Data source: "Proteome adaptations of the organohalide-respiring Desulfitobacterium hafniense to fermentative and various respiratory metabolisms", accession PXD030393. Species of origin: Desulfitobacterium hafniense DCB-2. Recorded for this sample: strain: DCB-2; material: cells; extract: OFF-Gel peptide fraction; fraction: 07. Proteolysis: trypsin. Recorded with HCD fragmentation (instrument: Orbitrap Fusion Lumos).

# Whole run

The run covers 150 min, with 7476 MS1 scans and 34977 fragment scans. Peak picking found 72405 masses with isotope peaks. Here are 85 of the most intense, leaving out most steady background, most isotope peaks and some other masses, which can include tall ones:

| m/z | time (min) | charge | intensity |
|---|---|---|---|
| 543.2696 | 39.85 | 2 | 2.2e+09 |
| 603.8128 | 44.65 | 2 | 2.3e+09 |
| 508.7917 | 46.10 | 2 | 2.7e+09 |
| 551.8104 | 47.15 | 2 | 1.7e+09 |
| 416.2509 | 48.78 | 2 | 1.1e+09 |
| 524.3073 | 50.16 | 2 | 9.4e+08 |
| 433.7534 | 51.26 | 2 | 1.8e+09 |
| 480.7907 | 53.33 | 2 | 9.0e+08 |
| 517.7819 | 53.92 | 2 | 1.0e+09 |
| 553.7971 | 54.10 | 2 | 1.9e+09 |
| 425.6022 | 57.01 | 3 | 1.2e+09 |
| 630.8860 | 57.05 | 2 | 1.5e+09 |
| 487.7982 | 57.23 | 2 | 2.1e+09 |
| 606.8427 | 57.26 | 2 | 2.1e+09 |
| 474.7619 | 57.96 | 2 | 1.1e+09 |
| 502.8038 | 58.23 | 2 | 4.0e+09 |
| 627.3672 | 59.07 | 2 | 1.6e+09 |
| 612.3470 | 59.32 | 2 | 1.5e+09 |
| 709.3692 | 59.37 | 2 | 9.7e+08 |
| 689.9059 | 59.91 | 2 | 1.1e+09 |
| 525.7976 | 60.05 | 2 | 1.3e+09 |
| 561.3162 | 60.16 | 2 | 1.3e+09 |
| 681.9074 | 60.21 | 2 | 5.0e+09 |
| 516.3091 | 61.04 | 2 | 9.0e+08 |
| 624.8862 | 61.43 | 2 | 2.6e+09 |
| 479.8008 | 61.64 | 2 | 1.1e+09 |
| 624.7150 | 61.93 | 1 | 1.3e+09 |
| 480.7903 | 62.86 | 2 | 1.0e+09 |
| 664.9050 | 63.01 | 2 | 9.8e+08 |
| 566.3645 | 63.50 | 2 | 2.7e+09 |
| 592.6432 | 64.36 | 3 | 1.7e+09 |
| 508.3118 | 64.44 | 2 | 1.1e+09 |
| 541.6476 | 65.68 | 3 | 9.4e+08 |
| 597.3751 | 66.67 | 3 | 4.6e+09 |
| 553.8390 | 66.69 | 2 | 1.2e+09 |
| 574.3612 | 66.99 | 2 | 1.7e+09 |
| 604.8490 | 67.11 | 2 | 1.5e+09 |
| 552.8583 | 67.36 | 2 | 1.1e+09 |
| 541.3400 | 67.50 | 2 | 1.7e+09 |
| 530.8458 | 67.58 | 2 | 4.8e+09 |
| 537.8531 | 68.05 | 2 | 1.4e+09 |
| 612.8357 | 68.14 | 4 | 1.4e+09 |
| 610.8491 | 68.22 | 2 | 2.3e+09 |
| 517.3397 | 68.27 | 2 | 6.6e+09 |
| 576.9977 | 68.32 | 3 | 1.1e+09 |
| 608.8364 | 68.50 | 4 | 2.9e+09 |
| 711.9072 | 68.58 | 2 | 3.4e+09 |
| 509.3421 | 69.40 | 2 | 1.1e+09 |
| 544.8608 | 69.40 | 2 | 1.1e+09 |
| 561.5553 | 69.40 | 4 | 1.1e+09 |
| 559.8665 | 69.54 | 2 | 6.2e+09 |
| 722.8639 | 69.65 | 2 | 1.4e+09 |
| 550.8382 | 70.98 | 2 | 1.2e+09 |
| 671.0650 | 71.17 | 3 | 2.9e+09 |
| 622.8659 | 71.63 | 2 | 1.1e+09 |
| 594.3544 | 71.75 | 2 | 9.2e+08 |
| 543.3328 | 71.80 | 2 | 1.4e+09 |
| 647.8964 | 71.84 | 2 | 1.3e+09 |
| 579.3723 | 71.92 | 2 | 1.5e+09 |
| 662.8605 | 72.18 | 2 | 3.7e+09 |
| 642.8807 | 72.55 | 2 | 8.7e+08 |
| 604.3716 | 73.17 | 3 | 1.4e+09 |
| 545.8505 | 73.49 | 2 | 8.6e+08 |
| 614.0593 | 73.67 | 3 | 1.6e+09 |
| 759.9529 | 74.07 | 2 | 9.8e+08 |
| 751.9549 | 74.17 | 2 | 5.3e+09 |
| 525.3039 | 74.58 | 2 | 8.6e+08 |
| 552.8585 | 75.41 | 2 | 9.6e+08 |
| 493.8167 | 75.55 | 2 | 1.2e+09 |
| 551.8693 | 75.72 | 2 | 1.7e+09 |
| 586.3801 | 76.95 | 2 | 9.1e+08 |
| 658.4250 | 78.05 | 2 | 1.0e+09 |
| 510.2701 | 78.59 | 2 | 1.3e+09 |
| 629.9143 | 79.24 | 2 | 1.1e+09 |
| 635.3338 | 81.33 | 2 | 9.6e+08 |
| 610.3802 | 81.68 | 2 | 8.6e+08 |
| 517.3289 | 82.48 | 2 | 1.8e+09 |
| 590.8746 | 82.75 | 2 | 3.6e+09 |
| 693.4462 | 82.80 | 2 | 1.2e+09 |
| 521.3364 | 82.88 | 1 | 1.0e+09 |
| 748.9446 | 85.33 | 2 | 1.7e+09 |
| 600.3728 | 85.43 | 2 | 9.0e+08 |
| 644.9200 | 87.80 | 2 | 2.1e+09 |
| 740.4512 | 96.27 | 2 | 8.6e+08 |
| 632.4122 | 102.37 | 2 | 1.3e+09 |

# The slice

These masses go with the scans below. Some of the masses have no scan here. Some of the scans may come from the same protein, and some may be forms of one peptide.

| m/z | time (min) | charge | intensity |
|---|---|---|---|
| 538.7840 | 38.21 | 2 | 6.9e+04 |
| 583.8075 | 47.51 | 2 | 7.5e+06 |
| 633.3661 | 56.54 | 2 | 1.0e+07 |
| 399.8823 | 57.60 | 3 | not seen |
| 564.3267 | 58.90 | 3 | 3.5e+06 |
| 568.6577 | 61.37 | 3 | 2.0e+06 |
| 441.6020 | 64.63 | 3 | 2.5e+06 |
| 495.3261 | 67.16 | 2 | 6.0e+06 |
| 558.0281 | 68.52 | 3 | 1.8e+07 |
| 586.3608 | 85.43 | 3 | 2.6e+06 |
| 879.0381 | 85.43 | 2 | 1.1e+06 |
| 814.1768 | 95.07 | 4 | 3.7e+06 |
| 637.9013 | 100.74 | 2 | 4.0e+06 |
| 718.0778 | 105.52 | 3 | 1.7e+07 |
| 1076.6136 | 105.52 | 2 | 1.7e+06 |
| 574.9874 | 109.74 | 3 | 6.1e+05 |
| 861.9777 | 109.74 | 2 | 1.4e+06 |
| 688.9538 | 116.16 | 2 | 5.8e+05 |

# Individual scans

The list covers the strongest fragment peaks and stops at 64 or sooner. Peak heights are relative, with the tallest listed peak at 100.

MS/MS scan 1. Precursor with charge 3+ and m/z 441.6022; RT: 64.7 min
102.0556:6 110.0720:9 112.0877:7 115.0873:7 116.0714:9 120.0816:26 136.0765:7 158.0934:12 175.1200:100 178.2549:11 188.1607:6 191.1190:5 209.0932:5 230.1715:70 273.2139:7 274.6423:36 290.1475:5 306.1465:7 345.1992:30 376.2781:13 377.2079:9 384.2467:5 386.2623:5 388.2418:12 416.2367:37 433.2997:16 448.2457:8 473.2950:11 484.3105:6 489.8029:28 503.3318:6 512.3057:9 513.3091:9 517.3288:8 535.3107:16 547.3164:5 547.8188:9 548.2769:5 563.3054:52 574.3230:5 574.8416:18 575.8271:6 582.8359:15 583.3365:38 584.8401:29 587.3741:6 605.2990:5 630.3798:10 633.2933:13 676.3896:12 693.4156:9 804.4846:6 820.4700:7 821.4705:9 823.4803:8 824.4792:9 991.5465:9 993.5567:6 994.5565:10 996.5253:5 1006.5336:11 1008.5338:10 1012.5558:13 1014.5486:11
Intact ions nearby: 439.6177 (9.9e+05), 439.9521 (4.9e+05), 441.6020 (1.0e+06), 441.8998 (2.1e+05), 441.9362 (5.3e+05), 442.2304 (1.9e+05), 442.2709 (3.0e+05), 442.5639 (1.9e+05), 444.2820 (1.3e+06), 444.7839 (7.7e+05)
Ions assigned:
| m/z | ion |
|---|---|
| 175.1200 | y(1) +R |
| 290.1475 | y(2) +D |
| 489.8029 | y(6)^2+ |
| 345.1992 | b(1) +[TMT6plex]-D |
| 416.2367 | b(2) +A |
| 563.3054 | b(3) +F |
| 676.3896 | b(4) +I |
| 517.3288 | b(5)^2+ +K[TMT6plex] |
| 574.8416 | b(6)^2+ +D |
| 158.0934 | y(1)-NH3 |
| 630.3798 | y(3)-NH3 |
| 388.2418 | a(2) |
| 535.3107 | a(3) |
| 112.0877 | imm R-NH3 |
| 120.0816 | imm F |
| 230.1715 | intact tag |
Proposed sequence: [TMT6plex]-DAFIK[TMT6plex]DR - secure
Protein: Flagellar protein FliL (Dhaf_4144, B8FTR0)

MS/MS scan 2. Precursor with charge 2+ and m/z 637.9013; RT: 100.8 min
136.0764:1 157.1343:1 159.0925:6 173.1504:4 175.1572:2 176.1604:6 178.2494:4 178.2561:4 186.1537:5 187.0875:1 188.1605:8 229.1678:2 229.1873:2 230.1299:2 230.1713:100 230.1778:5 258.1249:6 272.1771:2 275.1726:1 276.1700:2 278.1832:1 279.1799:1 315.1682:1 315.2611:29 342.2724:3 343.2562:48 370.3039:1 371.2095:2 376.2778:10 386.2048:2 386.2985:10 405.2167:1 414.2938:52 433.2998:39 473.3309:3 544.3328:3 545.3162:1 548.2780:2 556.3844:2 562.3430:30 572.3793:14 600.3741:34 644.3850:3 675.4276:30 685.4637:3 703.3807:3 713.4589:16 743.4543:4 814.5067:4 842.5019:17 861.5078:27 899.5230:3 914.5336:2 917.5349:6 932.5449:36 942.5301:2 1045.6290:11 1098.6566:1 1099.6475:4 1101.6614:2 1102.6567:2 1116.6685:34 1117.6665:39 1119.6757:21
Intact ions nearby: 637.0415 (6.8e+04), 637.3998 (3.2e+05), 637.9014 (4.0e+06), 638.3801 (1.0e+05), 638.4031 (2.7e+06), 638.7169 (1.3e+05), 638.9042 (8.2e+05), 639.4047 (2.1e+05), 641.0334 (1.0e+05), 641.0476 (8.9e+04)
Ions assigned:
| m/z | ion |
|---|---|
| 376.2778 | y(1) +K[TMT6plex] |
| 433.2998 | y(2) +G |
| 562.3430 | y(3) +E |
| 675.4276 | y(4) +L |
| 861.5078 | y(5) +W |
| 932.5449 | y(6) +A |
| 343.2562 | b(1) +[TMT6plex]-L |
| 414.2938 | b(2) +A |
| 600.3741 | b(3) +W |
| 713.4589 | b(4) +L |
| 842.5019 | b(5) +E |
| 899.5230 | b(6) +G |
| 544.3328 | y(3)-H2O |
| 545.3162 | y(3)-NH3 |
| 914.5336 | y(6)-H2O |
| 315.2611 | a(1) |
| 386.2985 | a(2) |
| 572.3793 | a(3) |
| 685.4637 | a(4) |
| 814.5067 | a(5) |
| 230.1299 | internal AW-CO |
| 258.1249 | internal AW |
| 371.2095 | internal AWL |
| 159.0925 | imm W |
| 230.1713 | intact tag |
Proposed sequence: [TMT6plex]-LAWLEGK[TMT6plex] - secure
Protein: Polynucleotide adenylyltransferase region (Dhaf_3428, B8FPL4)

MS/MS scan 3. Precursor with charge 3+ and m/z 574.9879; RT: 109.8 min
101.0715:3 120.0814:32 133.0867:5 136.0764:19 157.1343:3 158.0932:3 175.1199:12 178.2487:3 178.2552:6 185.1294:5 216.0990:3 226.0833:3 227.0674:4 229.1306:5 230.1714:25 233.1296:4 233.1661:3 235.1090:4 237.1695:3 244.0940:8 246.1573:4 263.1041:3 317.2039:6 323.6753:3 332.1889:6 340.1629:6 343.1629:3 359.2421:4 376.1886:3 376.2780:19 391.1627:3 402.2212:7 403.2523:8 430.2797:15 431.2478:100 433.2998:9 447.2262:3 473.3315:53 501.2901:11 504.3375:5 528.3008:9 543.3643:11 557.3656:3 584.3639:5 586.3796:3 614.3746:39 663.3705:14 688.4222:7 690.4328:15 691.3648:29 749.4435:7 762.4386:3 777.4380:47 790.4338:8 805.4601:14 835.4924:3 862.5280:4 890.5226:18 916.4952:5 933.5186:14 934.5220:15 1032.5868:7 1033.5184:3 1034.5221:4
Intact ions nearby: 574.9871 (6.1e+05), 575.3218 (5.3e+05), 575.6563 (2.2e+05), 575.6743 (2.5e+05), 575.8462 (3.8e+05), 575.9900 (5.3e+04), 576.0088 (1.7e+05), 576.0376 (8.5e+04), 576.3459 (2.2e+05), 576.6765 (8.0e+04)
Ions assigned:
| m/z | ion |
|---|---|
| 175.1199 | y(1) +R |
| 246.1573 | y(2) +A |
| 359.2421 | y(3) +L |
| 430.2797 | y(4) +A |
| 543.3643 | y(5) +I |
| 690.4328 | y(6) +F |
| 805.4601 | y(7) +D |
| 933.5186 | y(8) +Q |
| 1032.5868 | y(9) +V |
| 317.2039 | b(1) +[TMT6plex]-S |
| 431.2478 | b(2) +N |
| 528.3008 | b(3) +P |
| 691.3648 | b(4) +Y |
| 790.4338 | b(5) +V |
| 1033.5184 | b(7) +QD |
| 158.0932 | y(1)-NH3 |
| 229.1306 | y(2)-NH3 |
| 916.4952 | y(8)-NH3 |
| 403.2523 | a(2) |
| 663.3705 | a(4) |
| 762.4386 | a(5) |
| 157.1343 | internal IA-CO |
| 185.1294 | internal IA |
| 216.0990 | internal QD-CO |
| 235.1090 | internal DF-CO |
| 244.0940 | internal QD |
| 263.1041 | internal DF |
| 343.1629 | internal VQD |
| 376.1886 | internal DFI |
| 391.1627 | internal QDF |
| 447.2262 | internal DFIA |
| 101.0715 | imm Q |
| 120.0814 | imm F |
| 136.0764 | imm Y |
| 230.1714 | intact tag |
| 934.5220 | y(8) isotope |
Proposed sequence: [TMT6plex]-SNPYVQDFIALAR - secure
Protein: Polynucleotide adenylyltransferase region (Dhaf_3428, B8FPL4)

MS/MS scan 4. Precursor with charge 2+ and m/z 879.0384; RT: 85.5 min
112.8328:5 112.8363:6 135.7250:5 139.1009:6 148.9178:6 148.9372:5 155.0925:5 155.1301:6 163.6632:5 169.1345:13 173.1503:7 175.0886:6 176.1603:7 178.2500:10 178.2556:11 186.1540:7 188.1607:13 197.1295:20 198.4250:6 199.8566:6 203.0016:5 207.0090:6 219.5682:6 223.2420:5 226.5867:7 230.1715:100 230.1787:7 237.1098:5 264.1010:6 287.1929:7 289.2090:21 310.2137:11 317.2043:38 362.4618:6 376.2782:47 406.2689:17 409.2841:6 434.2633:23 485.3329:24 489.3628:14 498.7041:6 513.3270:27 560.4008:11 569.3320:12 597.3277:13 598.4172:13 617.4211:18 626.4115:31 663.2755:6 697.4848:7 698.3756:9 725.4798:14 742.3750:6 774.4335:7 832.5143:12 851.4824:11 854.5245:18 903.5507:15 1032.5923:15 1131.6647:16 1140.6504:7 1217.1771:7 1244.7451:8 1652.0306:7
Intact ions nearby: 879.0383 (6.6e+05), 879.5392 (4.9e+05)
Ions assigned:
| m/z | ion |
|---|---|
| 376.2782 | y(1) +K[TMT6plex] |
| 489.3628 | y(2) +I |
| 560.4008 | y(3) +A |
| 617.4211 | y(4) +G |
| 832.5143 | y(6) +SQ |
| 903.5507 | y(7) +A |
| 1032.5923 | y(8) +Q[Deamidated] |
| 1131.6647 | y(9) +V |
| 1244.7451 | y(10) +I |
| 317.2043 | b(1) +[TMT6plex]-S |
| 513.3270 | b(3) +PV |
| 626.4115 | b(4) +I |
| 725.4798 | b(5) +V |
| 854.5245 | b(6) +Q[Deamidated] |
| 1140.6504 | b(9) +ASQ |
| 289.2090 | a(1) |
| 485.3329 | a(3) |
| 598.4172 | a(4) |
| 697.4848 | a(5) |
| 169.1345 | internal PV-CO |
| 197.1295 | internal PV |
| 310.2137 | internal PVI |
| 409.2841 | internal PVIV |
| 230.1715 | intact tag |
Proposed sequence: [TMT6plex]-SPVIVQ[Deamidated]ASQGAIK[TMT6plex] - secure
Protein: Fructose-1,6-bisphosphate aldolase, class II (Dhaf_4839, B8FZ82)

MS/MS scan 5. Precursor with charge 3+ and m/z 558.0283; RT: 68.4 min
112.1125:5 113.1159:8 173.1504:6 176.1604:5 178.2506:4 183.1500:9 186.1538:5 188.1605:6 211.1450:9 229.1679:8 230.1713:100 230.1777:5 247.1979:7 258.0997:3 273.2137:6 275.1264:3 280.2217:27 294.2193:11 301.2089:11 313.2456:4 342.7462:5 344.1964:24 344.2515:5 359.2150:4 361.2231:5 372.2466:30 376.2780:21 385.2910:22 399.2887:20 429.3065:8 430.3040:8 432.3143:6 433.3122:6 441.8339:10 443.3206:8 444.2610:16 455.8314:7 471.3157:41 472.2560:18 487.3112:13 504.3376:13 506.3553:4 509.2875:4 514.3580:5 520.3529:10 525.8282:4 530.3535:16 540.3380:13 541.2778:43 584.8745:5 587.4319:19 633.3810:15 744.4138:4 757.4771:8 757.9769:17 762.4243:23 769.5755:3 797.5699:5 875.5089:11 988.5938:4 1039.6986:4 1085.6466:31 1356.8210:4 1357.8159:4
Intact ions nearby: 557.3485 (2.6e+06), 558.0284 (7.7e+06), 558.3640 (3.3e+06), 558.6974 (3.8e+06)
Ions assigned:
| m/z | ion |
|---|---|
| 376.2780 | y(1) +K[TMT6plex] |
| 504.3376 | y(2) +Q |
| 633.3810 | y(3) +E |
| 762.4243 | y(4) +E |
| 875.5089 | y(5) +I |
| 988.5938 | y(6) +L |
| 1085.6466 | y(7) +P |
| 587.4319 | b(1) +[TMT6plex]-K[TMT6plex] |
| 294.2193 | b(1)^2+ |
| 342.7462 | b(2)^2+ +P |
| 797.5699 | b(3) +L |
| 399.2887 | b(3)^2+ |
| 455.8314 | b(4)^2+ +I |
| 1039.6986 | b(5) +E |
| 520.3529 | b(5)^2+ |
| 584.8745 | b(6)^2+ +E |
| 487.3112 | y(2)-NH3 |
| 744.4138 | y(4)-H2O |
| 769.5755 | a(3) |
| 230.1713 | intact tag |
Proposed sequence: [TMT6plex]-K[TMT6plex]PLIEEQK[TMT6plex] - secure
Protein: Polynucleotide adenylyltransferase region (Dhaf_3428, B8FPL4)

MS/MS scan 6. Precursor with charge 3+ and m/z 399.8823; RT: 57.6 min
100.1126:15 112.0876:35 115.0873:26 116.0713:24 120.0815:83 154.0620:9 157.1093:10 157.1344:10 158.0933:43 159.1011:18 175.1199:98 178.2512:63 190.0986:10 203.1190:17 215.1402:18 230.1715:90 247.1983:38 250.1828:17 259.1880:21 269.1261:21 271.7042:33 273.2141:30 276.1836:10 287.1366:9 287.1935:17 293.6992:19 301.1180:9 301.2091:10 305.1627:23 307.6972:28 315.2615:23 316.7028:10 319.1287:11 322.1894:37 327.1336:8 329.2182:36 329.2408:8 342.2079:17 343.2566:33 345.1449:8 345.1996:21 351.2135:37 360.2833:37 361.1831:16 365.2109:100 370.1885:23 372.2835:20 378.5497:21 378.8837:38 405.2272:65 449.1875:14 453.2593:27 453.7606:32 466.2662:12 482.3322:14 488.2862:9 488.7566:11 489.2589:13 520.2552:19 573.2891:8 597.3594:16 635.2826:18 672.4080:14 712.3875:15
Ions assigned:
| m/z | ion |
|---|---|
| 175.1199 | y(1) +R |
| 322.1894 | y(2) +F |
| 343.2566 | b(1) +[TMT6plex]-L |
| 250.1828 | b(2)^2+ +R |
| 307.6972 | b(3)^2+ +D |
| 365.2109 | b(4)^2+ +D |
| 157.1093 | y(1)-H2O |
| 158.0933 | y(1)-NH3 |
| 305.1627 | y(2)-NH3 |
| 405.2272 | y(3)-CH4SO |
| 520.2552 | y(4)-CH4SO |
| 635.2826 | y(5)-CH4SO |
| 482.3322 | b(2)-NH3 |
| 597.3594 | b(3)-NH3 |
| 712.3875 | b(4)-NH3 |
| 315.2615 | a(1) |
| 378.5497 | precursor-CH4SO^3+ |
| 112.0876 | imm R-NH3 |
| 120.0815 | imm F |
| 230.1715 | intact tag |
Proposed sequence: [TMT6plex]-LRDDM[Oxidation]FR - probable
Protein: Polynucleotide adenylyltransferase region (Dhaf_3428, B8FPL4)

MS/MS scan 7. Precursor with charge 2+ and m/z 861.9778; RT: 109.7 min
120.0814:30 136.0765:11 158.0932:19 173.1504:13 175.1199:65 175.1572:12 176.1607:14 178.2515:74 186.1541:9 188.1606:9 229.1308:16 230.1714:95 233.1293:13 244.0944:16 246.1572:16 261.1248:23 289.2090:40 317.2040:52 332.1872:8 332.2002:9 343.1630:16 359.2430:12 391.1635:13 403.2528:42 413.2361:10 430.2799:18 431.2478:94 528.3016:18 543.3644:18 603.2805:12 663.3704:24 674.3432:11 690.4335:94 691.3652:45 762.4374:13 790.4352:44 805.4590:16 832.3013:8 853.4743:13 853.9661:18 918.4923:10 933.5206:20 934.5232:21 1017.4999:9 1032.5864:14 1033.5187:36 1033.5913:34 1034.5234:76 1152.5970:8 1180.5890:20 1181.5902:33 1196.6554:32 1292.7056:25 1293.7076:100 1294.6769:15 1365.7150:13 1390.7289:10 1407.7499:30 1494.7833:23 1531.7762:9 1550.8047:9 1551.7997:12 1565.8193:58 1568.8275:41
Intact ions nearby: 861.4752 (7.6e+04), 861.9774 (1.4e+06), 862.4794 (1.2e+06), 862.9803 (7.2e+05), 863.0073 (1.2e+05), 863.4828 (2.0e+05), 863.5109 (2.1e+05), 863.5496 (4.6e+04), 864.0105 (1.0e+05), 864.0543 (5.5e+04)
Same neutral mass as scan 3, in a different charge state and at about the same time. The peaks in common include scan 3's y(2), y(3), y(4), y(5), y(6), y(7), y(8) and y(9).
Ions assigned:
| m/z | ion |
|---|---|
| 175.1199 | y(1) +R |
| 246.1572 | y(2) +A |
| 359.2430 | y(3) +L |
| 430.2799 | y(4) +A |
| 543.3644 | y(5) +I |
| 690.4335 | y(6) +F |
| 805.4590 | y(7) +D |
| 933.5206 | y(8) +Q |
| 1032.5864 | y(9) +V |
| 1292.7056 | y(11) +PY |
| 317.2040 | b(1) +[TMT6plex]-S |
| 431.2478 | b(2) +N |
| 528.3016 | b(3) +P |
| 691.3652 | b(4) +Y |
| 790.4352 | b(5) +V |
| 918.4923 | b(6) +Q |
| 1033.5187 | b(7) +D |
| 1180.5890 | b(8) +F |
| 158.0932 | y(1)-NH3 |
| 229.1308 | y(2)-NH3 |
| 413.2361 | b(2)-H2O |
| 674.3432 | b(4)-NH3 |
| 289.2090 | a(1) |
| 403.2528 | a(2) |
| 663.3704 | a(4) |
| 762.4374 | a(5) |
| 1152.5970 | a(8) |
| 233.1293 | internal PY-CO |
| 244.0944 | internal QD |
| 261.1248 | internal PY |
| 332.2002 | internal FIA |
| 343.1630 | internal VQD |
| 391.1635 | internal QDF |
| 603.2805 | internal PYVQD |
| 120.0814 | imm F |
| 136.0765 | imm Y |
| 230.1714 | intact tag |
| 934.5232 | y(8) isotope |
Proposed sequence: [TMT6plex]-SNPYVQDFIALAR - secure
Protein: Polynucleotide adenylyltransferase region (Dhaf_3428, B8FPL4)

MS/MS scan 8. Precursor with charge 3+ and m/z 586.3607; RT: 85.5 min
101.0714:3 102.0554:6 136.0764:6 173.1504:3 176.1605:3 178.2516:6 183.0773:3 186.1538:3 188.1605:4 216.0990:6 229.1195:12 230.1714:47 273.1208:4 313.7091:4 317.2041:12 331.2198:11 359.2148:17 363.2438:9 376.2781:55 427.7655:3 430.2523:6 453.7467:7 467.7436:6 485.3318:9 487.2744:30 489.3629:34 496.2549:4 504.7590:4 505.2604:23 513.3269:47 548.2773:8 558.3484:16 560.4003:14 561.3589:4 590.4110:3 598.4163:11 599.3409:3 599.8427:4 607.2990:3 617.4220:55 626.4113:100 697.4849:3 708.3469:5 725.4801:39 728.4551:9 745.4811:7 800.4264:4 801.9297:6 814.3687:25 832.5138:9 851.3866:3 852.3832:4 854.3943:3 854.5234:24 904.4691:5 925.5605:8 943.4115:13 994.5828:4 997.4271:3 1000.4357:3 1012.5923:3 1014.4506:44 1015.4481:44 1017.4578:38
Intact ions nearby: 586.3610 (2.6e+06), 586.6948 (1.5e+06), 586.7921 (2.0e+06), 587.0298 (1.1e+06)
Same neutral mass as scan 4, at another charge and at about the same time. Recurring here: that scan's b(4), b(5), b(6), y(1), y(2), y(3), y(4) and y(6).
Ions assigned:
| m/z | ion |
|---|---|
| 376.2781 | y(1) +K[TMT6plex] |
| 489.3629 | y(2) +I |
| 560.4003 | y(3) +A |
| 617.4220 | y(4) +G |
| 745.4811 | y(5) +Q |
| 832.5138 | y(6) +S |
| 317.2041 | b(1) +[TMT6plex]-S |
| 513.3269 | b(3) +PV |
| 626.4113 | b(4) +I |
| 725.4801 | b(5) +V |
| 854.5234 | b(6) +Q[Deamidated] |
| 925.5605 | b(7) +A |
| 1012.5923 | b(8) +S |
| 728.4551 | y(5)-NH3 |
| 994.5828 | b(8)-H2O |
| 485.3318 | a(3) |
| 598.4163 | a(4) |
| 697.4849 | a(5) |
| 216.0990 | internal SQ |
| 229.1195 | internal VQ[Deamidated] |
| 273.1208 | internal SQG |
| 101.0714 | imm Q |
| 230.1714 | intact tag |
Proposed sequence: [TMT6plex]-SPVIVQ[Deamidated]ASQGAIK[TMT6plex] - secure
Protein: Fructose-1,6-bisphosphate aldolase, class II (Dhaf_4839, B8FZ82)

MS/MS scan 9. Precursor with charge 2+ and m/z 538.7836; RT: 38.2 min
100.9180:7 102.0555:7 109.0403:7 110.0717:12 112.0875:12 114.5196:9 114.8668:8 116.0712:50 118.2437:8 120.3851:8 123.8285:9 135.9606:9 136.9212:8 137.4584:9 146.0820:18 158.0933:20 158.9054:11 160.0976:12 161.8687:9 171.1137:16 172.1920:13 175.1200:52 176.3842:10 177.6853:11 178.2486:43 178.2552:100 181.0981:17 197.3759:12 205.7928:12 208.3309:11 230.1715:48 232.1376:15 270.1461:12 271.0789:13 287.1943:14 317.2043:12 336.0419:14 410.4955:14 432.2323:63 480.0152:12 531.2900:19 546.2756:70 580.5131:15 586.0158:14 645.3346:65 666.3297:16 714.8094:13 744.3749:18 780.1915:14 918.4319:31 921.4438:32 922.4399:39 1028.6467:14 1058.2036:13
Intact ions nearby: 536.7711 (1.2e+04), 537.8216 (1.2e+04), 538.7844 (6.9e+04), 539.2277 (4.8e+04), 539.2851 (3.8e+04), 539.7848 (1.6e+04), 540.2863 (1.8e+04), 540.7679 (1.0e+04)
Ions assigned:
| m/z | ion |
|---|---|
| 175.1200 | y(1) +R |
| 531.2900 | y(5) |
| 645.3346 | y(6) +N |
| 317.2043 | b(1) +[TMT6plex]-S |
| 432.2323 | b(2) +D |
| 546.2756 | b(3) +N |
| 744.3749 | b(5) +PT |
| 158.0933 | y(1)-NH3 |
| 270.1461 | internal PTA |
| 112.0875 | imm R-NH3 |
| 230.1715 | intact tag |
Proposed sequence: [TMT6plex]-SDNPTASR - probable
Protein: Polymer-forming cytoskeletal protein (Dhaf_4436, B8FVN9)

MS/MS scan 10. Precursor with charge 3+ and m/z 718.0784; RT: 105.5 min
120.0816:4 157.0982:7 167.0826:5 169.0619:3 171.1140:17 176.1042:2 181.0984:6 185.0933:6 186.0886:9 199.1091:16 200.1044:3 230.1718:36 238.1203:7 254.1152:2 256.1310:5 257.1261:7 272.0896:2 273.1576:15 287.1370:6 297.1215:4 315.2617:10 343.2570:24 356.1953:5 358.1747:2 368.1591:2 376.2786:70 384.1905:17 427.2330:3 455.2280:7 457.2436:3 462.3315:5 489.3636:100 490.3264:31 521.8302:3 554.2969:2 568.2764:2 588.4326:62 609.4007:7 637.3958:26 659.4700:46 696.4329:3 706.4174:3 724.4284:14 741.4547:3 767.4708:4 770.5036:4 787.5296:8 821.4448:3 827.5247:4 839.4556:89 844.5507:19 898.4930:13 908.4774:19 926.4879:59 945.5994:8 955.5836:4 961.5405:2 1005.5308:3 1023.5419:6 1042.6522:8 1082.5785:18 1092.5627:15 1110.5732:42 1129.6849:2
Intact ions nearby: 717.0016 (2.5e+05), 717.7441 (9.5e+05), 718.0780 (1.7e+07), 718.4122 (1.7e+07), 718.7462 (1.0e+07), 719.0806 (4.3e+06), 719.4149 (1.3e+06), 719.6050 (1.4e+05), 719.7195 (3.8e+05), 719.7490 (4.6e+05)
Ions assigned:
| m/z | ion |
|---|---|
| 376.2786 | y(1) +K[TMT6plex] |
| 489.3636 | y(2) +I |
| 588.4326 | y(3) +V |
| 659.4700 | y(4) +A |
| 787.5296 | y(5) +Q |
| 844.5507 | y(6) +G |
| 945.5994 | y(7) +T |
| 1042.6522 | y(8) +P |
| 521.8302 | y(8)^2+ |
| 1129.6849 | y(9) +S |
| 343.2570 | b(1) +[TMT6plex]-L |
| 490.3264 | b(2) +F |
| 637.3958 | b(3) +F |
| 724.4284 | b(4) +S |
| 839.4556 | b(5) +D |
| 926.4879 | b(6) +S |
| 1023.5419 | b(7) +P |
| 1110.5732 | b(8) +S |
| 770.5036 | y(5)-NH3 |
| 827.5247 | y(6)-NH3 |
| 706.4174 | b(4)-H2O |
| 821.4448 | b(5)-H2O |
| 908.4774 | b(6)-H2O |
| 1005.5308 | b(7)-H2O |
| 1092.5627 | b(8)-H2O |
| 315.2617 | a(1) |
| 462.3315 | a(2) |
| 609.4007 | a(3) |
| 696.4329 | a(4) |
| 898.4930 | a(6) |
| 1082.5785 | a(8) |
| 157.0982 | internal SP-CO |
| 167.0826 | internal SP-H2O |
| 171.1140 | internal AV |
| 181.0984 | internal PT-H2O |
| 185.0933 | internal SP |
| 186.0886 | internal GQ |
| 199.1091 | internal PT |
| 200.1044 | internal QA |
| 238.1203 | internal PTG-H2O |
| 256.1310 | internal PTG |
| 257.1261 | internal GQA |
| 287.1370 | internal TGQ |
| 356.1953 | internal GQAV |
| 358.1747 | internal TGQA |
| 384.1905 | internal PTGQ |
| 455.2280 | internal PTGQA |
| 554.2969 | internal PTGQAV |
| 568.2764 | internal PSPTGQ |
| 120.0816 | imm F |
| 230.1718 | intact tag |
Proposed sequence: [TMT6plex]-LFFSDSPSPTGQAVIK[TMT6plex] - secure
Protein: Flagellar protein FliL (Dhaf_4144, B8FTR0)

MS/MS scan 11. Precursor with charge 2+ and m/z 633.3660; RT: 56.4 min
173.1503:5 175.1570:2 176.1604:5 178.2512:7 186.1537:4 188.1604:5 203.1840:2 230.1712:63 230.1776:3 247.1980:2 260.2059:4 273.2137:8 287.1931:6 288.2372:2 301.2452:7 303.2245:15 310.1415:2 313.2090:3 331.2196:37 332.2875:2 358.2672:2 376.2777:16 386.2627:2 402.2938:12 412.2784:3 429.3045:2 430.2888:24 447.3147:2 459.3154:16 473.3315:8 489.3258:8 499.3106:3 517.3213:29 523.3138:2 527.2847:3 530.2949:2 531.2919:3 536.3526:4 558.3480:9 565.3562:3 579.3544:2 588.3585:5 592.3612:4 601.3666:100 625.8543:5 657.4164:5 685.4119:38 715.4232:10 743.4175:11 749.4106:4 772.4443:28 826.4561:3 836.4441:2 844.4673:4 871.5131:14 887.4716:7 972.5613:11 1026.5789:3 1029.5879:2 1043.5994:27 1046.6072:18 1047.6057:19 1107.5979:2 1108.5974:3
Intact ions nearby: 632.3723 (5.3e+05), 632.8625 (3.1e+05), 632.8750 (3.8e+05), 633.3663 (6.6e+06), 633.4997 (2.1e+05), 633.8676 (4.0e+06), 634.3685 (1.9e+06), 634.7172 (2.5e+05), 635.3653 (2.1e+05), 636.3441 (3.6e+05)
Ions assigned:
| m/z | ion |
|---|---|
| 376.2777 | y(1) +K[TMT6plex] |
| 523.3138 | y(2) +M[Oxidation] |
| 749.4106 | y(4) +PE |
| 836.4441 | y(5) +S |
| 331.2196 | b(1) +[TMT6plex]-T |
| 430.2888 | b(2) +V |
| 517.3213 | b(3) +S |
| 743.4175 | b(5) +PE |
| 358.2672 | y(1)-H2O |
| 459.3154 | y(2)-CH4SO |
| 588.3585 | y(3)-CH4SO |
| 685.4119 | y(4)-CH4SO |
| 772.4443 | y(5)-CH4SO |
| 871.5131 | y(6)-CH4SO |
| 412.2784 | b(2)-H2O |
| 499.3106 | b(3)-H2O |
| 826.4561 | b(6)-CH4SO |
| 303.2245 | a(1) |
| 402.2938 | a(2) |
| 489.3258 | a(3) |
| 715.4232 | a(5) |
| 601.3666 | precursor-CH4SO^2+ |
| 230.1712 | intact tag |
Proposed sequence: [TMT6plex]-TVSPEM[Oxidation]K[TMT6plex] - secure
Protein: Polynucleotide adenylyltransferase region (Dhaf_3428, B8FPL4)

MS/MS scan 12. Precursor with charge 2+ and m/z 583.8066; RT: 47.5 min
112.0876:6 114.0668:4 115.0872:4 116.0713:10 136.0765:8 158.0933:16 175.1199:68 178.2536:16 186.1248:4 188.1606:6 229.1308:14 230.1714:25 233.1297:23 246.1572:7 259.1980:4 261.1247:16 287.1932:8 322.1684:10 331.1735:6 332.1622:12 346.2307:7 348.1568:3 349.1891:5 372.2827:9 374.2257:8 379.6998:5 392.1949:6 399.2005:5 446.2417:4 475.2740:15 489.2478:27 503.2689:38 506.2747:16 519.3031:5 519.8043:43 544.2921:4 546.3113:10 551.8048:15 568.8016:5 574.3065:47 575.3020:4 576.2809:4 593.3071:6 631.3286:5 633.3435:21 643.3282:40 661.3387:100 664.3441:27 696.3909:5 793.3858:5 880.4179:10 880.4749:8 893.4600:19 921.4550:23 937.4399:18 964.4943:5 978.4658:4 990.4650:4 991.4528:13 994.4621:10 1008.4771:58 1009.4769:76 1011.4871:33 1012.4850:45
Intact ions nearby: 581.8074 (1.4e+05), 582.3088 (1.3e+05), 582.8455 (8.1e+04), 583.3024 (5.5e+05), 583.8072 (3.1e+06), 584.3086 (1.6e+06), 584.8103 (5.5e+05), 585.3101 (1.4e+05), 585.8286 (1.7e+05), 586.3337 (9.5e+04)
Ions assigned:
| m/z | ion |
|---|---|
| 175.1199 | y(1) +R |
| 246.1572 | y(2) +A |
| 506.2747 | y(4) +PY |
| 593.3071 | y(5) +S |
| 664.3441 | y(6) +A |
| 793.3858 | y(7) +E |
| 880.4179 | y(8) +S |
| 287.1932 | b(1) +[TMT6plex]-G |
| 374.2257 | b(2) +S |
| 503.2689 | b(3) +E |
| 574.3065 | b(4) +A |
| 661.3387 | b(5) +S |
| 921.4550 | b(7) +PY |
| 158.0933 | y(1)-NH3 |
| 229.1308 | y(2)-NH3 |
| 392.1949 | y(3)-NH3 |
| 489.2478 | y(4)-NH3 |
| 576.2809 | y(5)-NH3 |
| 643.3282 | b(5)-H2O |
| 259.1980 | a(1) |
| 346.2307 | a(2) |
| 475.2740 | a(3) |
| 546.3113 | a(4) |
| 633.3435 | a(5) |
| 893.4600 | a(7) |
| 233.1297 | internal PY-CO |
| 261.1247 | internal PY |
| 332.1622 | internal PYA |
| 348.1568 | internal SPY |
| 112.0876 | imm R-NH3 |
| 136.0765 | imm Y |
| 230.1714 | intact tag |
Proposed sequence: [TMT6plex]-GSEASPYAR - secure
Protein: Polynucleotide adenylyltransferase region (Dhaf_3428, B8FPL4)

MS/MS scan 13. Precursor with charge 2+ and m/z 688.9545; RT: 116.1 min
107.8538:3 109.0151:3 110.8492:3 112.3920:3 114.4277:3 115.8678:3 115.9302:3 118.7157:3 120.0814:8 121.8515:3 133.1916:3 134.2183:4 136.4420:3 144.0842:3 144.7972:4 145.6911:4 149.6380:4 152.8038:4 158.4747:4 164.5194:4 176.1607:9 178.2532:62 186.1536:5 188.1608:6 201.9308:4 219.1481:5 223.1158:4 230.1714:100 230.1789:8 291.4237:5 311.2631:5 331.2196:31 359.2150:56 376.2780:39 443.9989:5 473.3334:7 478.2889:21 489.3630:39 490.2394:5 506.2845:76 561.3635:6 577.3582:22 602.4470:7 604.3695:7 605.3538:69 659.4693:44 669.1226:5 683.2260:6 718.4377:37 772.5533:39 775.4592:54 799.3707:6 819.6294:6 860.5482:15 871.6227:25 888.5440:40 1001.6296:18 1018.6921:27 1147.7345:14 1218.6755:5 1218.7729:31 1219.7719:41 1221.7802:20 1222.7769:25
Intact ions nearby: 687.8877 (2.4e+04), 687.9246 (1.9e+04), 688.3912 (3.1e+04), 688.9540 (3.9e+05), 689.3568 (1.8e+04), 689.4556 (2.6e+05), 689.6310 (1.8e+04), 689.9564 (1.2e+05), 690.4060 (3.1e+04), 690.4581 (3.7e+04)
Ions assigned:
| m/z | ion |
|---|---|
| 376.2780 | y(1) +K[TMT6plex] |
| 489.3630 | y(2) +L |
| 602.4470 | y(3) +L |
| 659.4693 | y(4) +G |
| 772.5533 | y(5) +L |
| 871.6227 | y(6) +V |
| 1018.6921 | y(7) +F |
| 359.2150 | b(1) +[TMT6plex]-E |
| 506.2845 | b(2) +F |
| 605.3538 | b(3) +V |
| 718.4377 | b(4) +L |
| 775.4592 | b(5) +G |
| 888.5440 | b(6) +L |
| 1001.6296 | b(7) +L |
| 331.2196 | a(1) |
| 478.2889 | a(2) |
| 577.3582 | a(3) |
| 860.5482 | a(6) |
| 120.0814 | imm F |
| 230.1714 | intact tag |
Proposed sequence: [TMT6plex]-EFVLGLLK[TMT6plex] - secure
Protein: Polynucleotide adenylyltransferase region (Dhaf_3428, B8FPL4)

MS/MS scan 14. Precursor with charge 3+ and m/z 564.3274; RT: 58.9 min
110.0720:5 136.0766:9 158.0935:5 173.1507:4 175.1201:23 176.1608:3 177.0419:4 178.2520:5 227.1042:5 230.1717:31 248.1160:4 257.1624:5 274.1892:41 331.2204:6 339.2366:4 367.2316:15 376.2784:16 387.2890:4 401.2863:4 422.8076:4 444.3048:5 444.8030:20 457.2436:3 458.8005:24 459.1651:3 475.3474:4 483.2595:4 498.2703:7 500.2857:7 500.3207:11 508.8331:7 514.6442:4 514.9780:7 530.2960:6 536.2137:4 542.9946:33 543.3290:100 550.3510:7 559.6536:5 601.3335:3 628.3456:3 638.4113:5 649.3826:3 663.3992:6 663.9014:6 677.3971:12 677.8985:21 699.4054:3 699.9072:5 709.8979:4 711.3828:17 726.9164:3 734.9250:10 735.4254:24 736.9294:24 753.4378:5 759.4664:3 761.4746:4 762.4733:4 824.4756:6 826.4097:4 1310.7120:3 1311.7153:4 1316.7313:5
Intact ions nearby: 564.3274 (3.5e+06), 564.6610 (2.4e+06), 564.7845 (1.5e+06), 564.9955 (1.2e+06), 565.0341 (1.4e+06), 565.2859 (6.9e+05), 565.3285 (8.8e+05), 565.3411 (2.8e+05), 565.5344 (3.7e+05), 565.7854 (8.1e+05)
Ions assigned:
| m/z | ion |
|---|---|
| 175.1201 | y(1) +R |
| 274.1892 | y(2) +V |
| 500.2857 | y(4) +PE |
| 628.3456 | y(5) +Q |
| 331.2204 | b(1) +[TMT6plex]-T |
| 444.3048 | b(2) +L |
| 401.2863 | b(3)^2+ +K[TMT6plex] |
| 458.8005 | b(4)^2+ +D |
| 158.0935 | y(1)-NH3 |
| 257.1624 | y(2)-NH3 |
| 483.2595 | y(4)-NH3 |
| 711.3828 | y(6)-CH4SO |
| 826.4097 | y(7)-CH4SO |
| 542.9946 | precursor-CH4SO^3+ |
| 230.1717 | intact tag |
Proposed sequence: [TMT6plex]-TLK[TMT6plex]DM[Oxidation]QPEVR - secure
Protein: Flagellar protein FliL (Dhaf_4144, B8FTR0)

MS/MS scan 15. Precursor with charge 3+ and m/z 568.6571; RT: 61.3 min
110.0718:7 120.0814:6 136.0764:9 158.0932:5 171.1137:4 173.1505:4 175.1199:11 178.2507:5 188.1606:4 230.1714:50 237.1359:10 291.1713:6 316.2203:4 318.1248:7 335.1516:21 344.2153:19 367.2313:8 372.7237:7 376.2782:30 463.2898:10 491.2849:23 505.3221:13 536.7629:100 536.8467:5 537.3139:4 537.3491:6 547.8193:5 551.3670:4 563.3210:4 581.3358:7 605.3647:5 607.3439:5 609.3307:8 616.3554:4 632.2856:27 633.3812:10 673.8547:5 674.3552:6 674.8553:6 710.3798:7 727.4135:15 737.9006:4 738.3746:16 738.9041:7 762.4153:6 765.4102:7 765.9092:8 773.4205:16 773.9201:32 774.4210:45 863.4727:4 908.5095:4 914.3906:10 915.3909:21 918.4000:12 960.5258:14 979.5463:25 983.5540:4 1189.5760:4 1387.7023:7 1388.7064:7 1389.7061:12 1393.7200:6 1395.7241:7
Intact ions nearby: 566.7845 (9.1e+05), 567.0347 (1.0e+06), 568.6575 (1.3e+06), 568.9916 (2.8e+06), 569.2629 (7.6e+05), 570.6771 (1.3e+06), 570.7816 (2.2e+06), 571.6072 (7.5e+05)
Ions assigned:
| m/z | ion |
|---|---|
| 376.2782 | y(1) +K[TMT6plex] |
| 505.3221 | y(2) +E |
| 633.3812 | y(3) +Q |
| 863.4727 | y(5) +TE |
| 960.5258 | y(6) +P |
| 607.3439 | y(8)^2+ +PR |
| 344.2153 | b(1) +[TMT6plex]-N |
| 491.2849 | b(2) +F |
| 372.7237 | b(4)^2+ +PR |
| 616.3554 | y(3)-NH3 |
| 727.4135 | b(4)-NH3 |
| 316.2203 | a(1) |
| 463.2898 | a(2) |
| 120.0814 | imm F |
| 230.1714 | intact tag |
Proposed sequence: [TMT6plex]-NFPRPTEQEK[TMT6plex] - secure
Protein: Molybdopterin oxidoreductase (Dhaf_4573, B8FWS6)

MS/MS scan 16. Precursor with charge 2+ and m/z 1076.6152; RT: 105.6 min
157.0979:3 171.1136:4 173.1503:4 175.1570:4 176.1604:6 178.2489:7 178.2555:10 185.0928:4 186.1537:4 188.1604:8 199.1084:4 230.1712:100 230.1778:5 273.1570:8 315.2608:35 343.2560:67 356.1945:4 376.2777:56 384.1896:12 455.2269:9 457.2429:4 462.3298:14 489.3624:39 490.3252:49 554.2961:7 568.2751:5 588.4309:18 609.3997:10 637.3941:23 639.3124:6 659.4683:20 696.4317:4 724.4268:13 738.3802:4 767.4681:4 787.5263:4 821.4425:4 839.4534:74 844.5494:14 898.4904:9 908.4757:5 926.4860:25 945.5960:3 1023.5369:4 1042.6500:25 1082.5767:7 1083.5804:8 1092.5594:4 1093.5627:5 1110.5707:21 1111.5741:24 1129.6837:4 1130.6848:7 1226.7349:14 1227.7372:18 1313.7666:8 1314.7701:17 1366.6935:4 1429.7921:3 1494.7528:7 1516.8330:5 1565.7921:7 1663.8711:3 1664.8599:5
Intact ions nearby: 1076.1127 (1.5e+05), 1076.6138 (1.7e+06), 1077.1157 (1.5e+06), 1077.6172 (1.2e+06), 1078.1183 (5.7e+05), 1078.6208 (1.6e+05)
The same neutral mass as scan 10, at another charge and at about the same time. Recurring here: that scan's y(2), y(3), y(4), y(5), y(6), y(7), y(8) and y(9).
Ions assigned:
| m/z | ion |
|---|---|
| 376.2777 | y(1) +K[TMT6plex] |
| 489.3624 | y(2) +I |
| 588.4309 | y(3) +V |
| 659.4683 | y(4) +A |
| 787.5263 | y(5) +Q |
| 844.5494 | y(6) +G |
| 945.5960 | y(7) +T |
| 1042.6500 | y(8) +P |
| 1129.6837 | y(9) +S |
| 1226.7349 | y(10) +P |
| 1313.7666 | y(11) +S |
| 343.2560 | b(1) +[TMT6plex]-L |
| 490.3252 | b(2) +F |
| 637.3941 | b(3) +F |
| 724.4268 | b(4) +S |
| 839.4534 | b(5) +D |
| 926.4860 | b(6) +S |
| 1023.5369 | b(7) +P |
| 1110.5707 | b(8) +S |
| 1663.8711 | b(14) |
| 821.4425 | b(5)-H2O |
| 908.4757 | b(6)-H2O |
| 1092.5594 | b(8)-H2O |
| 315.2608 | a(1) |
| 462.3298 | a(2) |
| 609.3997 | a(3) |
| 696.4317 | a(4) |
| 898.4904 | a(6) |
| 1082.5767 | a(8) |
| 157.0979 | internal SP-CO |
| 171.1136 | internal AV |
| 185.0928 | internal SP |
| 199.1084 | internal PT |
| 356.1945 | internal GQAV |
| 384.1896 | internal PTGQ |
| 455.2269 | internal PTGQA |
| 554.2961 | internal PTGQAV |
| 568.2751 | internal PSPTGQ |
| 230.1712 | intact tag |
| 1083.5804 | a(8) isotope |
| 1093.5627 | b(8)-H2O isotope |
| 1111.5741 | b(8) isotope |
| 1227.7372 | y(10) isotope |
Proposed sequence: [TMT6plex]-LFFSDSPSPTGQAVIK[TMT6plex] - secure
Protein: Flagellar protein FliL (Dhaf_4144, B8FTR0)

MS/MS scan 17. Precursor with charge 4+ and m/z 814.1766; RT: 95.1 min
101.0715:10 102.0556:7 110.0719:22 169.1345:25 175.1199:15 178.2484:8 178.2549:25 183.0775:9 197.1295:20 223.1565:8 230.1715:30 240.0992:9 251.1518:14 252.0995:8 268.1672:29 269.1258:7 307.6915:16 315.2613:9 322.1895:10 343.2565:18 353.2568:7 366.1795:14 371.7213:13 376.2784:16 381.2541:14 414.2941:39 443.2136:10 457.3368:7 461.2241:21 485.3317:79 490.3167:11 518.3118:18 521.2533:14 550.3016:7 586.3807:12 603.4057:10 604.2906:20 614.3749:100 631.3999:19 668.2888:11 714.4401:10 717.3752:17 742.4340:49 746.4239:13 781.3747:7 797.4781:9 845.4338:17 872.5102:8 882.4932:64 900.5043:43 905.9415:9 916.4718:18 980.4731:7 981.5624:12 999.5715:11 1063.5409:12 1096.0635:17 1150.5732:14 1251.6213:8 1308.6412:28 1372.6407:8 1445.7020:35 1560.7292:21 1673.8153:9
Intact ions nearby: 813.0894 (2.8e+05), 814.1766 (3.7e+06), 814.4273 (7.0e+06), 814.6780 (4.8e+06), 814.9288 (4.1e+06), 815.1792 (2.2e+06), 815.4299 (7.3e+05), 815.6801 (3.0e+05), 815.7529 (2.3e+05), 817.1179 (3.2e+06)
Ions assigned:
| m/z | ion |
|---|---|
| 175.1199 | y(1) +R |
| 521.2533 | y(4) +SC[Carbamidomethyl]V |
| 668.2888 | y(5) +M[Oxidation] |
| 781.3747 | y(6) +I |
| 980.4731 | y(8) +AQ |
| 1372.6407 | y(12) |
| 343.2565 | b(1) +[TMT6plex]-L |
| 414.2941 | b(2) +A |
| 485.3317 | b(3) +A |
| 614.3749 | b(4) +E |
| 742.4340 | b(5) +Q |
| 900.5043 | b(7) +AS |
| 999.5715 | b(8) +V |
| 604.2906 | y(5)-CH4SO |
| 717.3752 | y(6)-CH4SO |
| 845.4338 | y(7)-CH4SO |
| 916.4718 | y(8)-CH4SO |
| 1063.5409 | y(9)-CH4SO |
| 1150.5732 | y(10)-CH4SO |
| 1251.6213 | y(11)-CH4SO |
| 1308.6412 | y(12)-CH4SO |
| 1445.7020 | y(13)-CH4SO |
| 1560.7292 | y(14)-CH4SO |
| 1673.8153 | y(15)-CH4SO |
| 882.4932 | b(7)-H2O |
| 981.5624 | b(8)-H2O |
| 315.2613 | a(1) |
| 457.3368 | a(3) |
| 586.3807 | a(4) |
| 714.4401 | a(5) |
| 872.5102 | a(7) |
| 169.1345 | internal VP-CO |
| 197.1295 | internal VP |
| 223.1565 | internal LH-CO |
| 251.1518 | internal LH |
| 268.1672 | internal PVA |
| 322.1895 | internal ALH |
| 366.1795 | internal HLD |
| 381.2541 | internal PVAL |
| 518.3118 | internal PVALH |
| 631.3999 | internal PVALHL |
| 101.0715 | imm Q |
| 102.0556 | imm E |
| 110.0719 | imm H |
| 230.1715 | intact tag |
Proposed sequence: [TMT6plex]-LAAEQASVPVALHLDHGTSFAQIM[Oxidation]SC[Carbamidomethyl]VR - probable
Protein: Fructose-1,6-bisphosphate aldolase, class II (Dhaf_4839, B8FZ82)

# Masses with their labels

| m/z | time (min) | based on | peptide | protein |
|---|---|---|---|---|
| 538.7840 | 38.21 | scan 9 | [TMT6plex]-SDNPTASR | Polymer-forming cytoskeletal protein (B8FVN9) |
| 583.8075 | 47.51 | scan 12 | [TMT6plex]-GSEASPYAR | Polynucleotide adenylyltransferase region (B8FPL4) |
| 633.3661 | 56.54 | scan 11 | [TMT6plex]-TVSPEM[Oxidation]K[TMT6plex] | Polynucleotide adenylyltransferase region (B8FPL4) |
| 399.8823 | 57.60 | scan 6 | [TMT6plex]-LRDDM[Oxidation]FR | Polynucleotide adenylyltransferase region (B8FPL4) |
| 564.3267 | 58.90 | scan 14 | [TMT6plex]-TLK[TMT6plex]DM[Oxidation]QPEVR | Flagellar protein FliL (B8FTR0) |
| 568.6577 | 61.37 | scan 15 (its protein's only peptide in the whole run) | [TMT6plex]-NFPRPTEQEK[TMT6plex] | Molybdopterin oxidoreductase (B8FWS6) (rests on one peptide) |
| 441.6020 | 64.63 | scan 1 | [TMT6plex]-DAFIK[TMT6plex]DR | Flagellar protein FliL (B8FTR0) |
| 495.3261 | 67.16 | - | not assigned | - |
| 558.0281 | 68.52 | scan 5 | [TMT6plex]-K[TMT6plex]PLIEEQK[TMT6plex] | Polynucleotide adenylyltransferase region (B8FPL4) |
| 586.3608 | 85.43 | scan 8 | [TMT6plex]-SPVIVQ[Deamidated]ASQGAIK[TMT6plex] | Fructose-1,6-bisphosphate aldolase, class II (B8FZ82) |
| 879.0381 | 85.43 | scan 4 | [TMT6plex]-SPVIVQ[Deamidated]ASQGAIK[TMT6plex] | Fructose-1,6-bisphosphate aldolase, class II (B8FZ82) |
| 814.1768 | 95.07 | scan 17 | [TMT6plex]-LAAEQASVPVALHLDHGTSFAQIM[Oxidation]SC[Carbamidomethyl]VR | Fructose-1,6-bisphosphate aldolase, class II (B8FZ82) |
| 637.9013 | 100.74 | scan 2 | [TMT6plex]-LAWLEGK[TMT6plex] | Polynucleotide adenylyltransferase region (B8FPL4) |
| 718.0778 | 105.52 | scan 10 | [TMT6plex]-LFFSDSPSPTGQAVIK[TMT6plex] | Flagellar protein FliL (B8FTR0) |
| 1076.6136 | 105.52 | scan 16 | [TMT6plex]-LFFSDSPSPTGQAVIK[TMT6plex] | Flagellar protein FliL (B8FTR0) |
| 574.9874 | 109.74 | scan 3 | [TMT6plex]-SNPYVQDFIALAR | Polynucleotide adenylyltransferase region (B8FPL4) |
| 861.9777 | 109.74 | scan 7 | [TMT6plex]-SNPYVQDFIALAR | Polynucleotide adenylyltransferase region (B8FPL4) |
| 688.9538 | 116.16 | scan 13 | [TMT6plex]-EFVLGLLK[TMT6plex] | Polynucleotide adenylyltransferase region (B8FPL4) |

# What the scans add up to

- Scans 1, 10, 14 and 16: 3 peptides of Flagellar protein FliL (Dhaf_4144, B8FTR0). These scans cover residues 30-45, 88-94 and 103-112 of its 142 residues.
- Scans 2, 3, 5, 6, 7, 11, 12 and 13: 7 peptides of Polynucleotide adenylyltransferase region (Dhaf_3428, B8FPL4). These scans cover residues 36-48, 181-188, 317-323, 560-566, 756-764, 836-842 and 851-858 of its 873 residues.
- Scans 4, 8 and 17: 2 peptides of Fructose-1,6-bisphosphate aldolase, class II (Dhaf_4839, B8FZ82). These scans cover residues 43-55 and 68-95 of its 284 residues.